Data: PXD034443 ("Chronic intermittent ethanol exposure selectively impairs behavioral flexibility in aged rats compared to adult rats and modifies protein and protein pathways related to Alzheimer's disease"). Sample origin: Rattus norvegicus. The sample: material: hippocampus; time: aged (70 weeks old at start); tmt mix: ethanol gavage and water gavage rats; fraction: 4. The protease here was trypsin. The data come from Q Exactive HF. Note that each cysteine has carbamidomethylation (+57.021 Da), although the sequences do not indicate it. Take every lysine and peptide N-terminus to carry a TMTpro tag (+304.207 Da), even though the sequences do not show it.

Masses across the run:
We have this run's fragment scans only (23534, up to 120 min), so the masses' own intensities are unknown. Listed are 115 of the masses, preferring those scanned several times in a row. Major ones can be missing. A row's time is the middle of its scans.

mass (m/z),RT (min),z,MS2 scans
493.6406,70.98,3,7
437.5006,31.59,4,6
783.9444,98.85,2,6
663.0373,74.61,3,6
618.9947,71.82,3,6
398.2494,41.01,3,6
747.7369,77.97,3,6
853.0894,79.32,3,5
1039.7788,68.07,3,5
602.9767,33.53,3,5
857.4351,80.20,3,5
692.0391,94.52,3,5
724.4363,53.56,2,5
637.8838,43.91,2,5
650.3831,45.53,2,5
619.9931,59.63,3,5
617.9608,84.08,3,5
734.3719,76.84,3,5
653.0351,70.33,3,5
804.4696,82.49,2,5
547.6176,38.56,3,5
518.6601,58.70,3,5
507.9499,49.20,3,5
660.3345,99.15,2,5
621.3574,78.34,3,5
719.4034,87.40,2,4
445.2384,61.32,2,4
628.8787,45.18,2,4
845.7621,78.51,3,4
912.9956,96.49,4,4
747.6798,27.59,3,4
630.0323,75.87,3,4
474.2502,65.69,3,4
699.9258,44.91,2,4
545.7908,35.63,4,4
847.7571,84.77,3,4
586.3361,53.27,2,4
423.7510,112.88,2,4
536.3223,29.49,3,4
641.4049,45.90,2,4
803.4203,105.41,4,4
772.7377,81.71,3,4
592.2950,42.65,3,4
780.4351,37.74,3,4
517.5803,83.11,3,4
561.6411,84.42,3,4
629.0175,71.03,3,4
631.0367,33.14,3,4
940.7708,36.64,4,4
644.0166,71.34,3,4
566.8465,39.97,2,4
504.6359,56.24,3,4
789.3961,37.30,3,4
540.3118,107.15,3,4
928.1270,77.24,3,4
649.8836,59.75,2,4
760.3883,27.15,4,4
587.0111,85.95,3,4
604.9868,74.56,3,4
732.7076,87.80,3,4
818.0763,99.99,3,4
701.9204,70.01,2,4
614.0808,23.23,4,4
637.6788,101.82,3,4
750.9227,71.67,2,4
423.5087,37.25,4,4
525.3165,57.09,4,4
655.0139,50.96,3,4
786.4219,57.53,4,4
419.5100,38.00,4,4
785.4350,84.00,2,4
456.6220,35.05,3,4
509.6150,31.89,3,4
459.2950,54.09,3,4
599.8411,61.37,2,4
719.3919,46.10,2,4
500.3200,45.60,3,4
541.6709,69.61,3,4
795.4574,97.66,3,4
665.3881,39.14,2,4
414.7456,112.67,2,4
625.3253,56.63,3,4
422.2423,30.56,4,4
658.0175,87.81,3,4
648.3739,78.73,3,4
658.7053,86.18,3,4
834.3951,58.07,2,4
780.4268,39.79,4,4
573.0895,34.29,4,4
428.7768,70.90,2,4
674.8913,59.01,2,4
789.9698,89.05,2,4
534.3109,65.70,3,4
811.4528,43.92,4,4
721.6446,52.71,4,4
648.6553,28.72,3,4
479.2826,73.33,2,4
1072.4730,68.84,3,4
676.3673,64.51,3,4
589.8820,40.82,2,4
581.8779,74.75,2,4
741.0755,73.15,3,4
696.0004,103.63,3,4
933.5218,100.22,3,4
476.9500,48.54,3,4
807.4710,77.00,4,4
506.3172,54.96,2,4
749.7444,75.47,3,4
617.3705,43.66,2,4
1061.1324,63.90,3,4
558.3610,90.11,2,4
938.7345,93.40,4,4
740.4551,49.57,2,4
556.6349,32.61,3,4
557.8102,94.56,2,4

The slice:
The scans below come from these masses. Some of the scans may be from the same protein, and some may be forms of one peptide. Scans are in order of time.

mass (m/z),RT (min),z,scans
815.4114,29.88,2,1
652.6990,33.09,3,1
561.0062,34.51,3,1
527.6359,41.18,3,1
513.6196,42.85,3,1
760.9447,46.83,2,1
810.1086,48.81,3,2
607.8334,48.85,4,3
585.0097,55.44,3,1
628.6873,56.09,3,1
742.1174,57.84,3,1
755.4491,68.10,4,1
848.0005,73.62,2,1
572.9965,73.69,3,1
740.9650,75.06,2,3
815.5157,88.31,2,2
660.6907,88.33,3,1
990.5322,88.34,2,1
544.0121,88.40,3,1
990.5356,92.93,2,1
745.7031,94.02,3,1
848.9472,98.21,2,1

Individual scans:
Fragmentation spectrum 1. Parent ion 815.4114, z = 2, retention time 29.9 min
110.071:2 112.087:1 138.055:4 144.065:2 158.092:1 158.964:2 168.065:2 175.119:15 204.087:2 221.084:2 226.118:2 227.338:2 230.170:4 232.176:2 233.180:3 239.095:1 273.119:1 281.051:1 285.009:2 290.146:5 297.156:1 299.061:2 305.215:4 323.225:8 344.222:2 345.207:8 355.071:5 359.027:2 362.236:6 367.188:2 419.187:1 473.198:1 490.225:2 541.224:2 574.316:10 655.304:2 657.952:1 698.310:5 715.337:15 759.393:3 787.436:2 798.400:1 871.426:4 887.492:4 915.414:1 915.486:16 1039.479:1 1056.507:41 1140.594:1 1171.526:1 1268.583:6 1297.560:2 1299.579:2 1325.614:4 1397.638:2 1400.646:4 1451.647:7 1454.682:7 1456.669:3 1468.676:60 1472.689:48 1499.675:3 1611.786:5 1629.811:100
Possible peptides:
- GPDGQGVPQAEDR (confidence 0.99)
Labelled peaks: y_1+ 175.12 | y_2+ 290.15 | y_3+ 419.19 | y_4+ 490.23 | y_6+ 715.34 | y_8+ 871.43 | y_10+ 1056.51 | y_11+ 1171.53 | y_12+ 1268.58 | b_1+ 362.24 | b_3+ 574.32 | b_5+ 759.39 | b_7+ 915.49 | b_9+ 1140.59 | y_1-NH3+ 158.09 | y_2-NH3+ 273.12 | y_4-NH3+ 473.20 | y_6-NH3+ 698.31 | y_10-NH3+ 1039.48 | b_6-H2O+ 798.40 | a_7+ 887.49 | precursor+ 1629.81 | int(PQA) 297.16 | int(PQAED) 541.22 | imm. R-NH3 112.09 | tag ion 305.22

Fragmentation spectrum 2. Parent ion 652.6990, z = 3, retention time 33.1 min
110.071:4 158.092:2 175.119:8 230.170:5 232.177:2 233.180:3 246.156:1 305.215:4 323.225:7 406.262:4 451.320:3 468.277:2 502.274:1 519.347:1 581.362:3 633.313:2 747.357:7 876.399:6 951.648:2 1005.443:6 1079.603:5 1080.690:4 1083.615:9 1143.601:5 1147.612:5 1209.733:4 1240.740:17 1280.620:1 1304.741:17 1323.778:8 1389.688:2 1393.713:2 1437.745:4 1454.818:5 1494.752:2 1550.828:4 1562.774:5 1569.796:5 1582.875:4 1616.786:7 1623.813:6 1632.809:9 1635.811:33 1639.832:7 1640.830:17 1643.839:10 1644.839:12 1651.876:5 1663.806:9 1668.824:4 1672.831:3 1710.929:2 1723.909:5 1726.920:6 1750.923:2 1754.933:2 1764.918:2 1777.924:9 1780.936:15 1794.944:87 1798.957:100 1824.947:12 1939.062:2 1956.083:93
Possible peptides:
- TLKEENMQQAR (confidence 0.90)
Labelled peaks: y_1+ 175.12 | y_2+ 246.16 | y_4+ 502.27 | y_5+ 633.31 | y_6+ 747.36 | y_7+ 876.40 | y_8+ 1005.44 | y_9+ 1437.75 | y_10+ 1550.83 | b_1+ 406.26 | b_2+ 519.35 | b_3+ 951.65 | b_4+ 1080.69 | b_5+ 1209.73 | b_6+ 1323.78 | b_7+ 1454.82 | b_8+ 1582.88 | b_9+ 1710.93 | y_1-NH3+ 158.09 | precursor+ 1956.08 | tag ion 305.22

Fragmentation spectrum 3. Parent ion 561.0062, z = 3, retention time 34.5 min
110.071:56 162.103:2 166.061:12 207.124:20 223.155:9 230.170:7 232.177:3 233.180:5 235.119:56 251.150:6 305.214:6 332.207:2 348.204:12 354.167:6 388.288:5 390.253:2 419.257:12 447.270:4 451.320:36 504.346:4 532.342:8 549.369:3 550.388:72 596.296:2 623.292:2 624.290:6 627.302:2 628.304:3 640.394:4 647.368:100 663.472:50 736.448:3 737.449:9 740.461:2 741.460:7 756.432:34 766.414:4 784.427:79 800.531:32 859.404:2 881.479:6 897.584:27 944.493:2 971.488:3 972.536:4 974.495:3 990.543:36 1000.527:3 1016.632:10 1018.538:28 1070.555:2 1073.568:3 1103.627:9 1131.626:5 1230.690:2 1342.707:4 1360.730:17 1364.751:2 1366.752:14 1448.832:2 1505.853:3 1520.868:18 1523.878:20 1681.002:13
Possible peptides:
- NLDHPHIVK (confidence 0.99)
Labelled peaks: y_1+ 451.32 | y_2+ 550.39 | y_3+ 663.47 | y_4+ 800.53 | y_5+ 897.58 | b_1+ 419.26 | b_2+ 532.34 | b_3+ 647.37 | b_4+ 784.43 | b_5+ 881.48 | b_6+ 1018.54 | b_7+ 1131.63 | b_8+ 1230.69 | b_4-H2O+ 766.41 | b_6-H2O+ 1000.53 | a_2+ 504.35 | a_4+ 756.43 | a_6+ 990.54 | a_7+ 1103.63 | precursor+ 1681.00 | int(HP-CO) 207.12 | int(HI-CO) 223.16 | int(HP) 235.12 | int(HI) 251.15 | int(PHI) 348.20 | int(PHIV) 447.27 | imm. H 110.07 | tag ion 305.21

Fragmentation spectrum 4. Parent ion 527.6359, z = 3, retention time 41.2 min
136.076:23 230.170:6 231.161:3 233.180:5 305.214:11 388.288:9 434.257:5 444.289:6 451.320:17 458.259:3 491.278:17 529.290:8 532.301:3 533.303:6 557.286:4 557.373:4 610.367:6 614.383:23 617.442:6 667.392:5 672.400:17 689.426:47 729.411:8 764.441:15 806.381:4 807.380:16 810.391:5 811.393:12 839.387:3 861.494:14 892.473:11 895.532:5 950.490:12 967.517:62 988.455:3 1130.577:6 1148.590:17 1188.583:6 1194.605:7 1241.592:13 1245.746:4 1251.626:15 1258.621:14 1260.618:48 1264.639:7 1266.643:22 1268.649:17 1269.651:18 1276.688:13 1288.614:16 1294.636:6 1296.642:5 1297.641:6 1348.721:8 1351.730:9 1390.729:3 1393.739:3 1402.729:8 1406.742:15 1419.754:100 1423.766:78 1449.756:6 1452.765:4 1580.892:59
Possible peptides:
- RLDYDYK (confidence 0.99)
Labelled peaks: y_1+ 451.32 | y_2+ 614.38 | y_3+ 729.41 | y_4+ 892.47 | b_1++ 231.16 | b_3+ 689.43 | b_5+ 967.52 | b_6+ 1130.58 | b_2-NH3+ 557.37 | b_3-NH3+ 672.40 | b_5-NH3+ 950.49 | precursor+ 1580.89 | imm. Y 136.08 | tag ion 305.21

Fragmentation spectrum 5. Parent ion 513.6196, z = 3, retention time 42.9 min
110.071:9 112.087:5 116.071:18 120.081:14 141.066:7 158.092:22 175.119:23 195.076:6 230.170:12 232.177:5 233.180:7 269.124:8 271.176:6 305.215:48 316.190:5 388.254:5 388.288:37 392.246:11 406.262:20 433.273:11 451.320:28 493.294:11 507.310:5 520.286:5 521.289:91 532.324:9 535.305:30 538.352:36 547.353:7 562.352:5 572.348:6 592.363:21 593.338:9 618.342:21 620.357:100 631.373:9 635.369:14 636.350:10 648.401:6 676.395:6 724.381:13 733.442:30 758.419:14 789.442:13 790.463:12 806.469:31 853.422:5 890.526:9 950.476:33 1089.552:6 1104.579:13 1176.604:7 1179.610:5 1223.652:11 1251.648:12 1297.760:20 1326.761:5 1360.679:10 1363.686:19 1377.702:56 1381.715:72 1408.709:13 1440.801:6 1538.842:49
Possible peptides:
- QRPEMGTFLR (confidence 0.90)
Labelled peaks: y_1+ 175.12 | y_5+ 593.34 | y_6+ 724.38 | y_7+ 853.42 | y_8+ 950.48 | b_1+ 433.27 | b_7+ 1104.58 | b_8+ 1251.65 | y_1-NH3+ 158.09 | y_2-NH3+ 271.18 | y_9-NH3+ 1089.55 | b_2-NH3+ 572.35 | a_8+ 1223.65 | precursor+ 1538.84 | imm. R-NH3 112.09 | imm. F 120.08 | tag ion 305.22

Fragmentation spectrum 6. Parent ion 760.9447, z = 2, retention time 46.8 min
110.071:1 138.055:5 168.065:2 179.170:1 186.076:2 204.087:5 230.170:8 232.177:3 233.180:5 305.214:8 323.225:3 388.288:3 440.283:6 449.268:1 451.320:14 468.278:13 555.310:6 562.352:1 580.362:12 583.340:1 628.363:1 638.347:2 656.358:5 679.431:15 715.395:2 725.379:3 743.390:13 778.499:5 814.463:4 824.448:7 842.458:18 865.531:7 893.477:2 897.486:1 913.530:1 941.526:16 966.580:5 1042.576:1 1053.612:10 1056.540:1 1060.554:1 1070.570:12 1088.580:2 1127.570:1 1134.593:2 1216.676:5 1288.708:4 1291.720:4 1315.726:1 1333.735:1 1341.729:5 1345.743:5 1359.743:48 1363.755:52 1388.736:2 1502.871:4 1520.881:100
Possible peptides:
- YSTSVVEK (confidence 0.99)
Labelled peaks: y_1+ 451.32 | y_2+ 580.36 | y_3+ 679.43 | y_4+ 778.50 | y_5+ 865.53 | y_6+ 966.58 | y_7+ 1053.61 | b_1+ 468.28 | b_2+ 555.31 | b_3+ 656.36 | b_4+ 743.39 | b_5+ 842.46 | b_6+ 941.53 | b_7+ 1070.57 | y_2-H2O+ 562.35 | b_3-H2O+ 638.35 | b_4-H2O+ 725.38 | b_5-H2O+ 824.45 | a_1+ 440.28 | a_3+ 628.36 | a_4+ 715.40 | a_5+ 814.46 | a_6+ 913.53 | a_7+ 1042.58 | precursor+ 1520.88 | tag ion 305.21

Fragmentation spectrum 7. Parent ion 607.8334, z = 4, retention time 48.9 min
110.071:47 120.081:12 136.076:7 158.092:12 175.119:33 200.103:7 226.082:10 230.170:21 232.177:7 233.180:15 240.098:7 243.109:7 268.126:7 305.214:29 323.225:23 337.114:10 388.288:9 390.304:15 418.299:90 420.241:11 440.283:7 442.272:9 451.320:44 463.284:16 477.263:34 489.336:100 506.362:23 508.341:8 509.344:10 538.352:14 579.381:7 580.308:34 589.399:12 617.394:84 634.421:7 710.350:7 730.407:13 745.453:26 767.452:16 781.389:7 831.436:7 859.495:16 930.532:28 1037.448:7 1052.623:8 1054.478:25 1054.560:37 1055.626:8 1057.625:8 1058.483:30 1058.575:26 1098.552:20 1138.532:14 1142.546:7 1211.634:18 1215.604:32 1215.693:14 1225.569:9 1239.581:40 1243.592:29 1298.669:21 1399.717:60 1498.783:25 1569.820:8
Possible peptides:
- LAQQNAVTSLSEDCKR (confidence 0.99)
Labelled peaks: y_1+ 175.12 | y_3+ 767.45 | y_6+ 1098.55 | y_7+ 1211.63 | y_8+ 1298.67 | y_9+ 1399.72 | y_10+ 1498.78 | y_11+ 1569.82 | b_1+ 418.30 | b_2+ 489.34 | b_3+ 617.39 | b_4+ 745.45 | b_5+ 859.50 | b_6+ 930.53 | y_1-NH3+ 158.09 | a_1+ 390.30 | a_3+ 589.40 | int(AQ) 200.10 | int(QN) 243.11 | tag ion 305.21

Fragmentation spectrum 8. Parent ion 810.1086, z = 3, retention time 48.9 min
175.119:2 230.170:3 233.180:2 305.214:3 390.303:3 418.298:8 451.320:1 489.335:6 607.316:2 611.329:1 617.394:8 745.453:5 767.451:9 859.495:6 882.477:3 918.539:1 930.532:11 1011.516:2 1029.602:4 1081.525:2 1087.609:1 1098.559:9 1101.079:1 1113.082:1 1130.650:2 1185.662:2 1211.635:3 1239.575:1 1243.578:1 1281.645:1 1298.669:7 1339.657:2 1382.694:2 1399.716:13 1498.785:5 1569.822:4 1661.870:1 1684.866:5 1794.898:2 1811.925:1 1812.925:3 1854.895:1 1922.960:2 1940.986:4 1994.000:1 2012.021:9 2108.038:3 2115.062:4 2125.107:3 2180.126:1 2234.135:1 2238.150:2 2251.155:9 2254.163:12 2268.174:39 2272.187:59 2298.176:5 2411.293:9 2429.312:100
Same neutral mass as scan 7, at another charge and at about the same time. The peaks in common include scan 7's y_1+, y_3+, y_6+, y_7+, y_8+, y_9+, y_10+ and y_11+.
Possible peptides:
- LAQQNAVTSLSEDCKR (confidence 0.99)
Labelled peaks: y_1+ 175.12 | y_3+ 767.45 | y_4+ 882.48 | y_5+ 1011.52 | y_6+ 1098.56 | y_7+ 1211.64 | y_8+ 1298.67 | y_9+ 1399.72 | y_10+ 1498.79 | y_11+ 1569.82 | y_13+ 1811.93 | b_1+ 418.30 | b_2+ 489.34 | b_3+ 617.39 | b_4+ 745.45 | b_5+ 859.50 | b_6+ 930.53 | b_7+ 1029.60 | b_8+ 1130.65 | b_13+ 1661.87 | y_6-NH3+ 1081.53 | y_8-NH3+ 1281.65 | y_9-NH3+ 1382.69 | y_13-NH3+ 1794.90 | y_14-NH3+ 1922.96 | y_15-NH3+ 1994.00 | a_1+ 390.30 | tag ion 305.21

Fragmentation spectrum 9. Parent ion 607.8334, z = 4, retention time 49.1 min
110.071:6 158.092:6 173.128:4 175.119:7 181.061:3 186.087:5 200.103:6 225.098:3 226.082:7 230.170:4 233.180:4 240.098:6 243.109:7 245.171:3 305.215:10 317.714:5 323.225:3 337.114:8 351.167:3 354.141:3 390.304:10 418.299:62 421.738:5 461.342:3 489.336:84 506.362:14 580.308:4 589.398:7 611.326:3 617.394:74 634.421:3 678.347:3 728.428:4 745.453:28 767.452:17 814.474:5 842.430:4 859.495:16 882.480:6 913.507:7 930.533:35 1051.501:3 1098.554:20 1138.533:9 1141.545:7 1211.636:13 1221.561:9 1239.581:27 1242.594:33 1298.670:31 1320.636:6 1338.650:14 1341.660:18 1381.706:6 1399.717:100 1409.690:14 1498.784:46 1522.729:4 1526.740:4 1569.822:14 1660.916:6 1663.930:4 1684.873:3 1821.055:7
Same precursor as scan 7 and at about the same time. Recurring here: that scan's y_1+, y_3+, y_6+, y_7+, y_8+, y_9+, y_10+ and y_11+.
Possible peptides:
- LAQQNAVTSLSEDCKR (confidence 0.99)
Labelled peaks: y_1+ 175.12 | y_3+ 767.45 | y_4+ 882.48 | y_6+ 1098.55 | y_7+ 1211.64 | y_8+ 1298.67 | y_9+ 1399.72 | y_10+ 1498.78 | y_11+ 1569.82 | y_12++ 842.43 | b_1+ 418.30 | b_2+ 489.34 | b_3+ 617.39 | b_4+ 745.45 | b_5+ 859.50 | b_6+ 930.53 | y_1-NH3+ 158.09 | y_9-H2O+ 1381.71 | b_4-NH3+ 728.43 | b_6-NH3+ 913.51 | a_1+ 390.30 | a_2+ 461.34 | a_3+ 589.40 | int(NA) 186.09 | int(AQ) 200.10 | int(QN) 243.11 | tag ion 305.22

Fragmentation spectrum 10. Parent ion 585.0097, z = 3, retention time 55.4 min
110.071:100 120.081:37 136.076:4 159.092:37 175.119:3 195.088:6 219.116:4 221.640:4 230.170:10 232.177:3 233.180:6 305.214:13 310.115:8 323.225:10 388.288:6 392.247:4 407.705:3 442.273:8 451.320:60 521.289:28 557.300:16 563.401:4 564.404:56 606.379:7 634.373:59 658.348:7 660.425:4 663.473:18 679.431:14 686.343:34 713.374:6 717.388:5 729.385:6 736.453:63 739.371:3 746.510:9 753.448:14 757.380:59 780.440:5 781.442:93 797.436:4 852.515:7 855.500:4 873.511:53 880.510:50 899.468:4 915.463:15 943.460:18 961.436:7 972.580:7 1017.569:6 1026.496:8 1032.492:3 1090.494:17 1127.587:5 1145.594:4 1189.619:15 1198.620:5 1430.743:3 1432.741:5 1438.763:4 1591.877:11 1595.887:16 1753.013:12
Possible peptides:
- SEIFVHGDLK (confidence 0.99)
Labelled peaks: y_1+ 451.32 | y_2+ 564.40 | y_3+ 679.43 | y_4+ 736.45 | y_5+ 873.51 | y_6+ 972.58 | b_1+ 392.25 | b_2+ 521.29 | b_3+ 634.37 | b_4+ 781.44 | b_5+ 880.51 | b_6+ 1017.57 | b_8+ 1189.62 | y_5-H2O+ 855.50 | a_3+ 606.38 | a_4+ 753.45 | a_5+ 852.52 | precursor+ 1753.01 | int(HG) 195.09 | int(HGD) 310.12 | imm. H 110.07 | imm. F 120.08 | tag ion 305.21
Apparently also in the isolation window: HDEAWM[+15.9949]VLK, charge 3, m/z 584.99; its peaks: b_2+ 557.30 | y_3+ 663.47 | b_3+ 686.34 | b_4+ 757.38 | b_5+ 943.46 | b_6+ 1090.49

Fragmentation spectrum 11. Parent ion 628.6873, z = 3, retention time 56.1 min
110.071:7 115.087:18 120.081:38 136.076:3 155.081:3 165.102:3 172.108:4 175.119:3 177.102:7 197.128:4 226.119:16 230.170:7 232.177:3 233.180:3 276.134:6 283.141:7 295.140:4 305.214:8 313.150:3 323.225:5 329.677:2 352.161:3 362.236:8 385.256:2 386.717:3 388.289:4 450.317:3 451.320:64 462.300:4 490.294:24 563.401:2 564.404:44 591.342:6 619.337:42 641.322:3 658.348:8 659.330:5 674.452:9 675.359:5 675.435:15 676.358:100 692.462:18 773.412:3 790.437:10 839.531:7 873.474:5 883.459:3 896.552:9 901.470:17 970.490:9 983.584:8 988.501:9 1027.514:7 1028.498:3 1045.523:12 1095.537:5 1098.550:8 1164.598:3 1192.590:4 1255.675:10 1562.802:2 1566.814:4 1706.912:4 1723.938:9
Possible peptides:
- GQEGPQSGFQLK (confidence 0.99)
Labelled peaks: y_1+ 451.32 | y_2+ 564.40 | y_3+ 692.46 | y_4+ 839.53 | y_5+ 896.55 | y_6+ 983.58 | b_1+ 362.24 | b_2+ 490.29 | b_3+ 619.34 | b_4+ 676.36 | b_5+ 773.41 | b_6+ 901.47 | b_7+ 988.50 | b_8+ 1045.52 | b_9+ 1192.59 | y_3-H2O+ 674.45 | y_3-NH3+ 675.44 | b_4-H2O+ 658.35 | b_4-NH3+ 659.33 | b_6-H2O+ 883.46 | b_7-H2O+ 970.49 | b_8-H2O+ 1027.51 | b_8-NH3+ 1028.50 | a_2+ 462.30 | a_3+ 591.34 | a_6+ 873.47 | a_9+ 1164.60 | int(GP) 155.08 | int(PQ) 226.12 | int(FQ) 276.13 | int(GPQ) 283.14 | int(PQS-H2O) 295.14 | int(PQS) 313.15 | imm. F 120.08 | tag ion 305.21

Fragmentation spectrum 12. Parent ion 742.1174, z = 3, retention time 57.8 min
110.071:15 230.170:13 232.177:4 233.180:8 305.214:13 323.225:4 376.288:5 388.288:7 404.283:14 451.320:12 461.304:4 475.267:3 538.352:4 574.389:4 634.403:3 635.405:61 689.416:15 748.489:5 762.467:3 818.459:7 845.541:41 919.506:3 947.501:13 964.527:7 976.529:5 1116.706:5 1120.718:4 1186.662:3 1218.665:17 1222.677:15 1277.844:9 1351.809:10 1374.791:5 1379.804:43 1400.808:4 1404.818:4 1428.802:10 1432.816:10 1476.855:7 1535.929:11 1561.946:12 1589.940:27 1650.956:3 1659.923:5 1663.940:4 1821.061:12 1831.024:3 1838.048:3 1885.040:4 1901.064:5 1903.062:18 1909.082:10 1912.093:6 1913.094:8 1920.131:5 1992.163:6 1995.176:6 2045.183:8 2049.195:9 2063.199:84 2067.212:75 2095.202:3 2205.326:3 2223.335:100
Possible peptides:
- VGLDEEKPLPSK (confidence 0.99)
Labelled peaks: y_1+ 451.32 | y_2+ 538.35 | y_3+ 635.41 | y_4+ 748.49 | y_5+ 845.54 | y_6+ 1277.84 | y_8+ 1535.93 | y_9+ 1650.96 | y_11+ 1821.06 | b_1+ 404.28 | b_2+ 461.30 | b_3+ 574.39 | b_4+ 689.42 | b_5+ 818.46 | b_6+ 947.50 | b_7+ 1379.80 | b_8+ 1476.86 | b_9+ 1589.94 | a_1+ 376.29 | a_6+ 919.51 | a_7+ 1351.81 | a_9+ 1561.95 | tag ion 305.21

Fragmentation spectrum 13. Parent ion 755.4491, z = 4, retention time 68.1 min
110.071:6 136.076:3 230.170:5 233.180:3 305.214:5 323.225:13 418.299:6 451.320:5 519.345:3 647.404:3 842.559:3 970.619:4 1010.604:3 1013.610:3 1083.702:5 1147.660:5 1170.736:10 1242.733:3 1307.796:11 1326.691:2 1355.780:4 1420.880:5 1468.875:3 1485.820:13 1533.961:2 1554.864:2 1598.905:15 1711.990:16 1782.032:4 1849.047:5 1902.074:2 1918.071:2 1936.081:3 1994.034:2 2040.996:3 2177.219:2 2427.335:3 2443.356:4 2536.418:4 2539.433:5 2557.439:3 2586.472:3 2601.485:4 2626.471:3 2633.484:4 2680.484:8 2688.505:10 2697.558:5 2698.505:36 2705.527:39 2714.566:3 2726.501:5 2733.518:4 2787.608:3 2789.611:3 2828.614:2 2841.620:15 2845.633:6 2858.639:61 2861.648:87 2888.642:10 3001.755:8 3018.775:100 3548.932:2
Possible peptides: none found

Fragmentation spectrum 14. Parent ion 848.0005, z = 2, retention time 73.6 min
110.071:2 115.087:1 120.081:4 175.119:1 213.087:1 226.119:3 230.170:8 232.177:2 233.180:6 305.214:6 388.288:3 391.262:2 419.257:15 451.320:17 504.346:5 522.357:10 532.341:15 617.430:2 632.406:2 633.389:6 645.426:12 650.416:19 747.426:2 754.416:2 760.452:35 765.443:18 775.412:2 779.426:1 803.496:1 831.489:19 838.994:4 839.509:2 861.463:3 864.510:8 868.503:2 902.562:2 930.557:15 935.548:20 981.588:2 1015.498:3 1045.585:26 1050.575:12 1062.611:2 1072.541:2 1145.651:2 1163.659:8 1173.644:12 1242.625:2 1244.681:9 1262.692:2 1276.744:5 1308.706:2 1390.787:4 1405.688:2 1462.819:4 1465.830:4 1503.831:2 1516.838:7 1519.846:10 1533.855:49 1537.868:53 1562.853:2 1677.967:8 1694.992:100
Possible peptides:
- NLLDAVDQAK (confidence 0.99)
Labelled peaks: y_1+ 451.32 | y_2+ 522.36 | y_3+ 650.42 | y_4+ 765.44 | y_5+ 864.51 | y_6+ 935.55 | y_7+ 1050.58 | y_8+ 1163.66 | y_9+ 1276.74 | b_1+ 419.26 | b_2+ 532.34 | b_3+ 645.43 | b_4+ 760.45 | b_5+ 831.49 | b_6+ 930.56 | b_7+ 1045.59 | b_8+ 1173.64 | b_9+ 1244.68 | y_3-H2O+ 632.41 | y_3-NH3+ 633.39 | y_4-H2O+ 747.43 | y_8-H2O+ 1145.65 | a_1+ 391.26 | a_2+ 504.35 | a_3+ 617.43 | a_5+ 803.50 | a_6+ 902.56 | precursor-H2O++ 838.99 | precursor+ 1694.99 | tag ion 305.21

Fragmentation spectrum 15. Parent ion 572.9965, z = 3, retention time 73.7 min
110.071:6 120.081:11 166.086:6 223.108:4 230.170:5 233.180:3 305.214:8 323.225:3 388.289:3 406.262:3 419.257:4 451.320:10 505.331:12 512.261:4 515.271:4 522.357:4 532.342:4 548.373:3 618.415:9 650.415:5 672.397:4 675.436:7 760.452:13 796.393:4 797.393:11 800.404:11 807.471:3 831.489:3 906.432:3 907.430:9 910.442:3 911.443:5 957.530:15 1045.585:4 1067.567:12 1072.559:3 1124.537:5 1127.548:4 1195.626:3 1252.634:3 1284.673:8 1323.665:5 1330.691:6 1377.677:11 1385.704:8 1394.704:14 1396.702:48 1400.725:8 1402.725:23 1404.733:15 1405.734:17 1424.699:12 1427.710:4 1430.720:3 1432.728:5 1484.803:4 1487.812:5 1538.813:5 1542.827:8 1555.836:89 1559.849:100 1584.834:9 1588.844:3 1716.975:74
Possible peptides:
- NLLDAVDQAK with a sodium ion in place of a proton (+21.982 Da) (unlocalised) (confidence 0.40)
- anything else (confidence 0.60)
Labelled peaks: y_1+ 451.32 | y_2+ 522.36 | y_3+ 650.42 | y_6+ 957.53 | y_7+ 1072.56 | b_1+ 419.26 | b_2+ 532.34 | b_4+ 760.45 | b_5+ 831.49 | b_7+ 1067.57 | b_8+ 1195.63 | y_2-NH3+ 505.33 | precursor+ 1716.98 | tag ion 305.21

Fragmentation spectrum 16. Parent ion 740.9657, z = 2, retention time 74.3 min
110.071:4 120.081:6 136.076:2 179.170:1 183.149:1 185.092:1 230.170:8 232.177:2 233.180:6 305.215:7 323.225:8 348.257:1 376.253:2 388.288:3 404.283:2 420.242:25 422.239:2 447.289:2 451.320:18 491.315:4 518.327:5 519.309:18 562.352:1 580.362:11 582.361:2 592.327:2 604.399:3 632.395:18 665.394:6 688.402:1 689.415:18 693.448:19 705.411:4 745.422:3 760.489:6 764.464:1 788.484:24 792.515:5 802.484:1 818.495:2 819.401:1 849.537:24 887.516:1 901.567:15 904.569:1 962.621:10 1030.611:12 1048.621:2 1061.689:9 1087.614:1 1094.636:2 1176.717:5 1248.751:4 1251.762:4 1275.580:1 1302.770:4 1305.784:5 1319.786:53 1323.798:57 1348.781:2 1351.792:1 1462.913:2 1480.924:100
Possible peptides:
- DVIGVLEK (confidence 0.99)
Labelled peaks: y_1+ 451.32 | y_2+ 580.36 | y_3+ 693.45 | y_4+ 792.52 | y_5+ 849.54 | y_6+ 962.62 | y_7+ 1061.69 | b_1+ 420.24 | b_2+ 519.31 | b_3+ 632.40 | b_4+ 689.42 | b_5+ 788.48 | b_6+ 901.57 | b_7+ 1030.61 | y_2-H2O+ 562.35 | a_2+ 491.32 | a_3+ 604.40 | a_5+ 760.49 | precursor+ 1480.92 | tag ion 305.22

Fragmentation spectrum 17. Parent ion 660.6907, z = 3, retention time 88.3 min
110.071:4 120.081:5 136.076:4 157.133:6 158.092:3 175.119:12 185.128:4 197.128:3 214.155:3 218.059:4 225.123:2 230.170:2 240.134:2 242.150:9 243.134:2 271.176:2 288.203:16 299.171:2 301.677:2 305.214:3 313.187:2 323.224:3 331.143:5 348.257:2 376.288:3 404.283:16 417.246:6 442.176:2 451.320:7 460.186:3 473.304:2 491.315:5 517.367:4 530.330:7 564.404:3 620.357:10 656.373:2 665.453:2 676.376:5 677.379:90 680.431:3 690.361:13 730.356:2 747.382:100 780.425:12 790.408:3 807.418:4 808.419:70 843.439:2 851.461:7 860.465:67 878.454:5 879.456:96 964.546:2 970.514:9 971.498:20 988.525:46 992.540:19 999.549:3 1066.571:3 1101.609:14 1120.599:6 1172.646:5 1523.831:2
Possible peptides:
- VSEGMALQLGCLELR (confidence 0.99)
Labelled peaks: y_1+ 175.12 | y_2+ 288.20 | y_3+ 417.25 | y_4+ 530.33 | y_5+ 690.36 | y_6+ 747.38 | y_7+ 860.47 | y_8+ 988.53 | y_9+ 1101.61 | y_10+ 1172.65 | b_1+ 404.28 | b_2+ 491.32 | b_3+ 620.36 | b_4+ 677.38 | b_5+ 808.42 | b_6+ 879.46 | b_7+ 992.54 | b_8+ 1120.60 | y_1-NH3+ 158.09 | y_2-NH3+ 271.18 | y_6-NH3+ 730.36 | y_7-NH3+ 843.44 | y_8-H2O+ 970.51 | y_8-NH3+ 971.50 | b_2-H2O+ 473.30 | b_5-H2O+ 790.41 | a_1+ 376.29 | a_5+ 780.43 | a_6+ 851.46 | a_7+ 964.55 | int(AL-CO) 157.13 | int(AL) 185.13 | int(LQ-CO) 214.16 | int(GC) 218.06 | int(LE-H2O) 225.12 | int(LQ) 242.15 | int(LE) 243.13 | int(QLG) 299.17 | int(ALQ) 313.19 | int(LGC) 331.14 | int(GCLE) 460.19 | tag ion 305.21

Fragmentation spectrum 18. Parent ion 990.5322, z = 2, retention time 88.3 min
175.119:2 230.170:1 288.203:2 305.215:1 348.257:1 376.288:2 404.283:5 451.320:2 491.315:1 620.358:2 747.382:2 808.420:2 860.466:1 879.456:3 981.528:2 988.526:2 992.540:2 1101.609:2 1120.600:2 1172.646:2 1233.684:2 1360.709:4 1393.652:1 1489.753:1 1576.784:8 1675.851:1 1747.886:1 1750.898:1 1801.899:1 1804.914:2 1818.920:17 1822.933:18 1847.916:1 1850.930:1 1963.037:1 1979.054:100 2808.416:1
Same neutral mass as scan 17, at another charge and at about the same time. The peaks in common include that scan's b_8+, y_1+, y_2+, y_6+, y_7+, y_8+, y_9+ and y_10+.
Possible peptides:
- VSEGMALQLGCLELR (confidence 0.99)
Labelled peaks: y_1+ 175.12 | y_2+ 288.20 | y_6+ 747.38 | y_7+ 860.47 | y_8+ 988.53 | y_9+ 1101.61 | y_10+ 1172.65 | y_12+ 1360.71 | y_13+ 1489.75 | y_14+ 1576.78 | b_1+ 404.28 | b_2+ 491.32 | b_3+ 620.36 | b_5+ 808.42 | b_6+ 879.46 | b_7+ 992.54 | b_8+ 1120.60 | b_9+ 1233.68 | a_1+ 376.29 | precursor-H2O++ 981.53 | tag ion 305.22

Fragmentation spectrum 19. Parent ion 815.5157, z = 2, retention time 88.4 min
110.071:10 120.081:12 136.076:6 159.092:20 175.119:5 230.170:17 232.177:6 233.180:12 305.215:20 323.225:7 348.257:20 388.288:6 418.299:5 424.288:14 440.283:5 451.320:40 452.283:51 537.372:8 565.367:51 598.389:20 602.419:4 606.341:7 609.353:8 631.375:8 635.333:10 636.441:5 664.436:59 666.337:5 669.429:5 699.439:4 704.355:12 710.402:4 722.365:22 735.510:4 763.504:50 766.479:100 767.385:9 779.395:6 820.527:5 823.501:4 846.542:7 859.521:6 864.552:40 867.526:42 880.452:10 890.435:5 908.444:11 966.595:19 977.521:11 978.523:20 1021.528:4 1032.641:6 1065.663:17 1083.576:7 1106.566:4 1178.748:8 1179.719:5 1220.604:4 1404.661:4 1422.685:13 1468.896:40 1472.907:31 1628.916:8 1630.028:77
Possible peptides:
- FIVVTPAFK (confidence 0.99)
Labelled peaks: y_1+ 451.32 | y_2+ 598.39 | y_3+ 669.43 | y_4+ 766.48 | y_5+ 867.53 | y_6+ 966.60 | y_7+ 1065.66 | y_8+ 1178.75 | b_1+ 452.28 | b_2+ 565.37 | b_3+ 664.44 | b_4+ 763.50 | b_5+ 864.55 | b_7+ 1032.64 | b_8+ 1179.72 | b_5-H2O+ 846.54 | a_1+ 424.29 | a_2+ 537.37 | a_3+ 636.44 | a_4+ 735.51 | precursor+ 1630.03 | imm. F 120.08 | tag ion 305.22

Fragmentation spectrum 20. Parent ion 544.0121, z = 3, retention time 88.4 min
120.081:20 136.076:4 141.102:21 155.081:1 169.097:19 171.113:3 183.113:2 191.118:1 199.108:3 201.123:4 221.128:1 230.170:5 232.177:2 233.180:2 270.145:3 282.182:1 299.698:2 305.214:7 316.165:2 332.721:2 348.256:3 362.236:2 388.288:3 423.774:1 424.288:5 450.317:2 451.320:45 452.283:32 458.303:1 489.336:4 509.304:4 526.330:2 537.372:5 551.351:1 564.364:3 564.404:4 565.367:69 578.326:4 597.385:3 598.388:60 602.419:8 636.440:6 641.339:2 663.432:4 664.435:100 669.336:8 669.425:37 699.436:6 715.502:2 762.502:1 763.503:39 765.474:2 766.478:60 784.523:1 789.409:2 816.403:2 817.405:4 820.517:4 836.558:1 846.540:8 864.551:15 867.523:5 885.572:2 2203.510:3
The same neutral mass as scan 19, in a different charge state and at about the same time. Recurring here: scan 19's b_3+, b_4+, b_5+, y_1+, y_2+, y_3+, y_4+ and y_5+.
Possible peptides:
- FIVVTPAFK (confidence 0.99)
Labelled peaks: y_1+ 451.32 | y_2+ 598.39 | y_2++ 299.70 | y_3+ 669.43 | y_4+ 766.48 | y_5+ 867.52 | b_1+ 452.28 | b_2+ 565.37 | b_3+ 664.44 | b_4+ 763.50 | b_5+ 864.55 | b_5-H2O+ 846.54 | a_1+ 424.29 | a_2+ 537.37 | a_3+ 636.44 | a_5+ 836.56 | int(PA-CO) 141.10 | int(PA) 169.10 | int(TP-CO) 171.11 | int(VT-H2O) 183.11 | int(TP) 199.11 | int(VT) 201.12 | int(TPA) 270.15 | int(PAF) 316.17 | imm. F 120.08 | tag ion 305.21

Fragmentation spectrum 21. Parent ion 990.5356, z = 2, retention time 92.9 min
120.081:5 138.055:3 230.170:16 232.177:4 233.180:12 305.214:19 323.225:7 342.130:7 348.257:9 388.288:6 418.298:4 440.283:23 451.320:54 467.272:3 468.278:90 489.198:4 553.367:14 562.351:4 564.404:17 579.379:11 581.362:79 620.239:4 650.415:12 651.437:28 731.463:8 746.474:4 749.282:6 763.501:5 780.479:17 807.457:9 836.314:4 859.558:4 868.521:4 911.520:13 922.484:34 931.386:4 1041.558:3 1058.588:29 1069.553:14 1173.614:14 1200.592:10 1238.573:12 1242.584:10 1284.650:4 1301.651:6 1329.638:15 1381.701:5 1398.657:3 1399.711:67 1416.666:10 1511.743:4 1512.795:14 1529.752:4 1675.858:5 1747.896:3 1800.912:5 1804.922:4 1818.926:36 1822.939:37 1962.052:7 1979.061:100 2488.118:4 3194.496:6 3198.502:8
Possible peptides:
- YLPEDFMESLK (confidence 0.99)
Labelled peaks: y_1+ 451.32 | y_2+ 564.40 | y_3+ 651.44 | y_4+ 780.48 | y_5+ 911.52 | y_6+ 1058.59 | y_7+ 1173.61 | y_9+ 1399.71 | y_10+ 1512.80 | b_1+ 468.28 | b_2+ 581.36 | b_4+ 807.46 | b_5+ 922.48 | b_6+ 1069.55 | b_7+ 1200.59 | b_8+ 1329.64 | b_9+ 1416.67 | b_10+ 1529.75 | y_6-NH3+ 1041.56 | y_8-H2O+ 1284.65 | y_9-H2O+ 1381.70 | b_9-H2O+ 1398.66 | b_10-H2O+ 1511.74 | a_1+ 440.28 | a_2+ 553.37 | a_3+ 650.42 | int(PED) 342.13 | int(PEDF) 489.20 | int(PEDFM) 620.24 | int(PEDFME) 749.28 | imm. F 120.08 | tag ion 305.21

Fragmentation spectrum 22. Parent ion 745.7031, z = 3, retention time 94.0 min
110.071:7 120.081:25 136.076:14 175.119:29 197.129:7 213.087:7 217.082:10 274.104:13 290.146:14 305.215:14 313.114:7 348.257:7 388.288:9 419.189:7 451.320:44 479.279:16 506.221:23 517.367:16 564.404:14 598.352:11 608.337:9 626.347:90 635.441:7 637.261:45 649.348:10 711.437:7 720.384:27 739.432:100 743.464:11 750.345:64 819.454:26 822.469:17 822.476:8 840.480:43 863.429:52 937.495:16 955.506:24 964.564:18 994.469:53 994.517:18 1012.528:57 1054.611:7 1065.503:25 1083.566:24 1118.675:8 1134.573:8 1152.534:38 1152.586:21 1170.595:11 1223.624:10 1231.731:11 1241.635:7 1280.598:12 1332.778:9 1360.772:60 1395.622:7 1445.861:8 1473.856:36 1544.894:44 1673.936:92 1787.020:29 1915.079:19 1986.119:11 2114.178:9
Possible peptides:
- SSFLTDGASAMLIMSEDR (confidence 0.99)
Labelled peaks: y_1+ 175.12 | y_2+ 290.15 | y_3+ 419.19 | y_4+ 506.22 | y_5+ 637.26 | y_6+ 750.35 | y_7+ 863.43 | y_8+ 994.47 | y_9+ 1065.50 | y_10+ 1152.53 | y_12+ 1280.60 | y_13+ 1395.62 | b_2+ 479.28 | b_3+ 626.35 | b_4+ 739.43 | b_5+ 840.48 | b_6+ 955.51 | b_7+ 1012.53 | b_8+ 1083.57 | b_9+ 1170.60 | b_10+ 1241.64 | b_3-H2O+ 608.34 | b_5-H2O+ 822.47 | b_6-H2O+ 937.50 | b_7-H2O+ 994.52 | b_9-H2O+ 1152.59 | b_10-H2O+ 1223.62 | a_3+ 598.35 | a_4+ 711.44 | int(TD) 217.08 | int(TDG) 274.10 | imm. F 120.08 | tag ion 305.22

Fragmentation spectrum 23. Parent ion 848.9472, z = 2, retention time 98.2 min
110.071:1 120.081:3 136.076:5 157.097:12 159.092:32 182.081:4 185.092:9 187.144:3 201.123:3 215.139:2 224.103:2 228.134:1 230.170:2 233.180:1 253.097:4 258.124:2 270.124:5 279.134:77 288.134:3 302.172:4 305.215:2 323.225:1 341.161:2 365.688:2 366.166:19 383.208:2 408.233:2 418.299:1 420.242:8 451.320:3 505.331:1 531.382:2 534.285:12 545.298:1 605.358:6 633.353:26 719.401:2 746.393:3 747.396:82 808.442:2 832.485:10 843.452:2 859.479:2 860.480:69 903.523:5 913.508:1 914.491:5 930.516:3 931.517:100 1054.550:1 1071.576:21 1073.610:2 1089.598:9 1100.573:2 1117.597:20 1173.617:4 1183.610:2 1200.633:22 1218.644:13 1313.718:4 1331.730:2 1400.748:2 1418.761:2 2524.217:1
Possible peptides:
- DNVNLAWTISPY (confidence 0.99)
Labelled peaks: y_1+ 182.08 | y_2+ 279.13 | y_3+ 366.17 | b_1+ 420.24 | b_2+ 534.29 | b_3+ 633.35 | b_4+ 747.40 | b_5+ 860.48 | b_6+ 931.52 | b_7+ 1117.60 | b_8+ 1218.64 | b_9+ 1331.73 | b_10+ 1418.76 | b_5-NH3+ 843.45 | b_6-H2O+ 913.51 | b_6-NH3+ 914.49 | b_7-NH3+ 1100.57 | b_8-H2O+ 1200.63 | b_9-H2O+ 1313.72 | b_10-H2O+ 1400.75 | a_3+ 605.36 | a_4+ 719.40 | a_5+ 832.49 | a_6+ 903.52 | a_7+ 1089.60 | int(SP-CO) 157.10 | int(SP) 185.09 | int(TI-CO) 187.14 | int(IS) 201.12 | int(TI) 215.14 | int(NL) 228.13 | int(AW) 258.12 | int(WT-H2O) 270.12 | int(WT) 288.13 | int(TIS) 302.17 | imm. Y 136.08 | imm. W 159.09 | tag ion 305.22

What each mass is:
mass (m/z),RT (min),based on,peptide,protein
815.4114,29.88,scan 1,GPDGQGVPQAEDR,Ank3
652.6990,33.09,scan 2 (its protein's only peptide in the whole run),TLKEENMQQAR,Txlng (rests on one peptide)
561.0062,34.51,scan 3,NLDHPHIVK,Ptk2b
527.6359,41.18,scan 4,RLDYDYK,Sh3gl3
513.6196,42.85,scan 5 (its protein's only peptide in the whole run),QRPEMGTFLR,Tmem245 (rests on one peptide)
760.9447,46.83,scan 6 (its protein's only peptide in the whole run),YSTSVVEK,Rab11fip5 (rests on one peptide)
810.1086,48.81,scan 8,LAQQNAVTSLSEDCKR,Ptk2b
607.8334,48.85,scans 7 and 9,LAQQNAVTSLSEDCKR,Ptk2b
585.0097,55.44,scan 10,SEIFVHGDLK,Bltp1
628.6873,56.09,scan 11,GQEGPQSGFQLK,Ank3
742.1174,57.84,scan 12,VGLDEEKPLPSK,Ank3
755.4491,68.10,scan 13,unknown,-
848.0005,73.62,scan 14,NLLDAVDQAK,Ptk2b
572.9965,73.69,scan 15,NLLDAVDQAK with a sodium ion in place of a proton (+21.982 Da); the site is not settled (only a guess),"Ptk2b, if the peptide is right"
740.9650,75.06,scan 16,DVIGVLEK,Ptk2b
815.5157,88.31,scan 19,FIVVTPAFK,Bltp1
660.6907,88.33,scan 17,VSEGMALQLGCLELR,Ptk2b
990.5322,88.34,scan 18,VSEGMALQLGCLELR,Ptk2b
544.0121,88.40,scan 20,FIVVTPAFK,Bltp1
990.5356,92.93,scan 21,YLPEDFMESLK,Ptk2b
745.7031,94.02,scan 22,SSFLTDGASAMLIMSEDR,Hadhb
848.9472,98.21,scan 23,DNVNLAWTISPY,Pi4ka

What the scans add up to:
- Scans 1, 11 and 12: 3 peptides of Ankyrin 3 (Ank3, A0ABK0M8U1). These scans cover residues 2606-2618, 2655-2666 and 3410-3421 of its 4292 residues.
- Scans 3, 7, 8, 9, 14, 16, 17, 18 and 21: 6 peptides of Protein-tyrosine kinase 2-beta (Ptk2b, P70600). These scans cover residues 135-145, 170-184, 480-488, 633-640, 959-974 and 989-998 of its 1009 residues. Scan 15 may belong here too.
- Scans 10, 19 and 20: 2 peptides of Bridge-like lipid transfer protein family member 1 (Bltp1, F1LVK0). These scans cover residues 2150-2158 and 4581-4590 of its 5042 residues.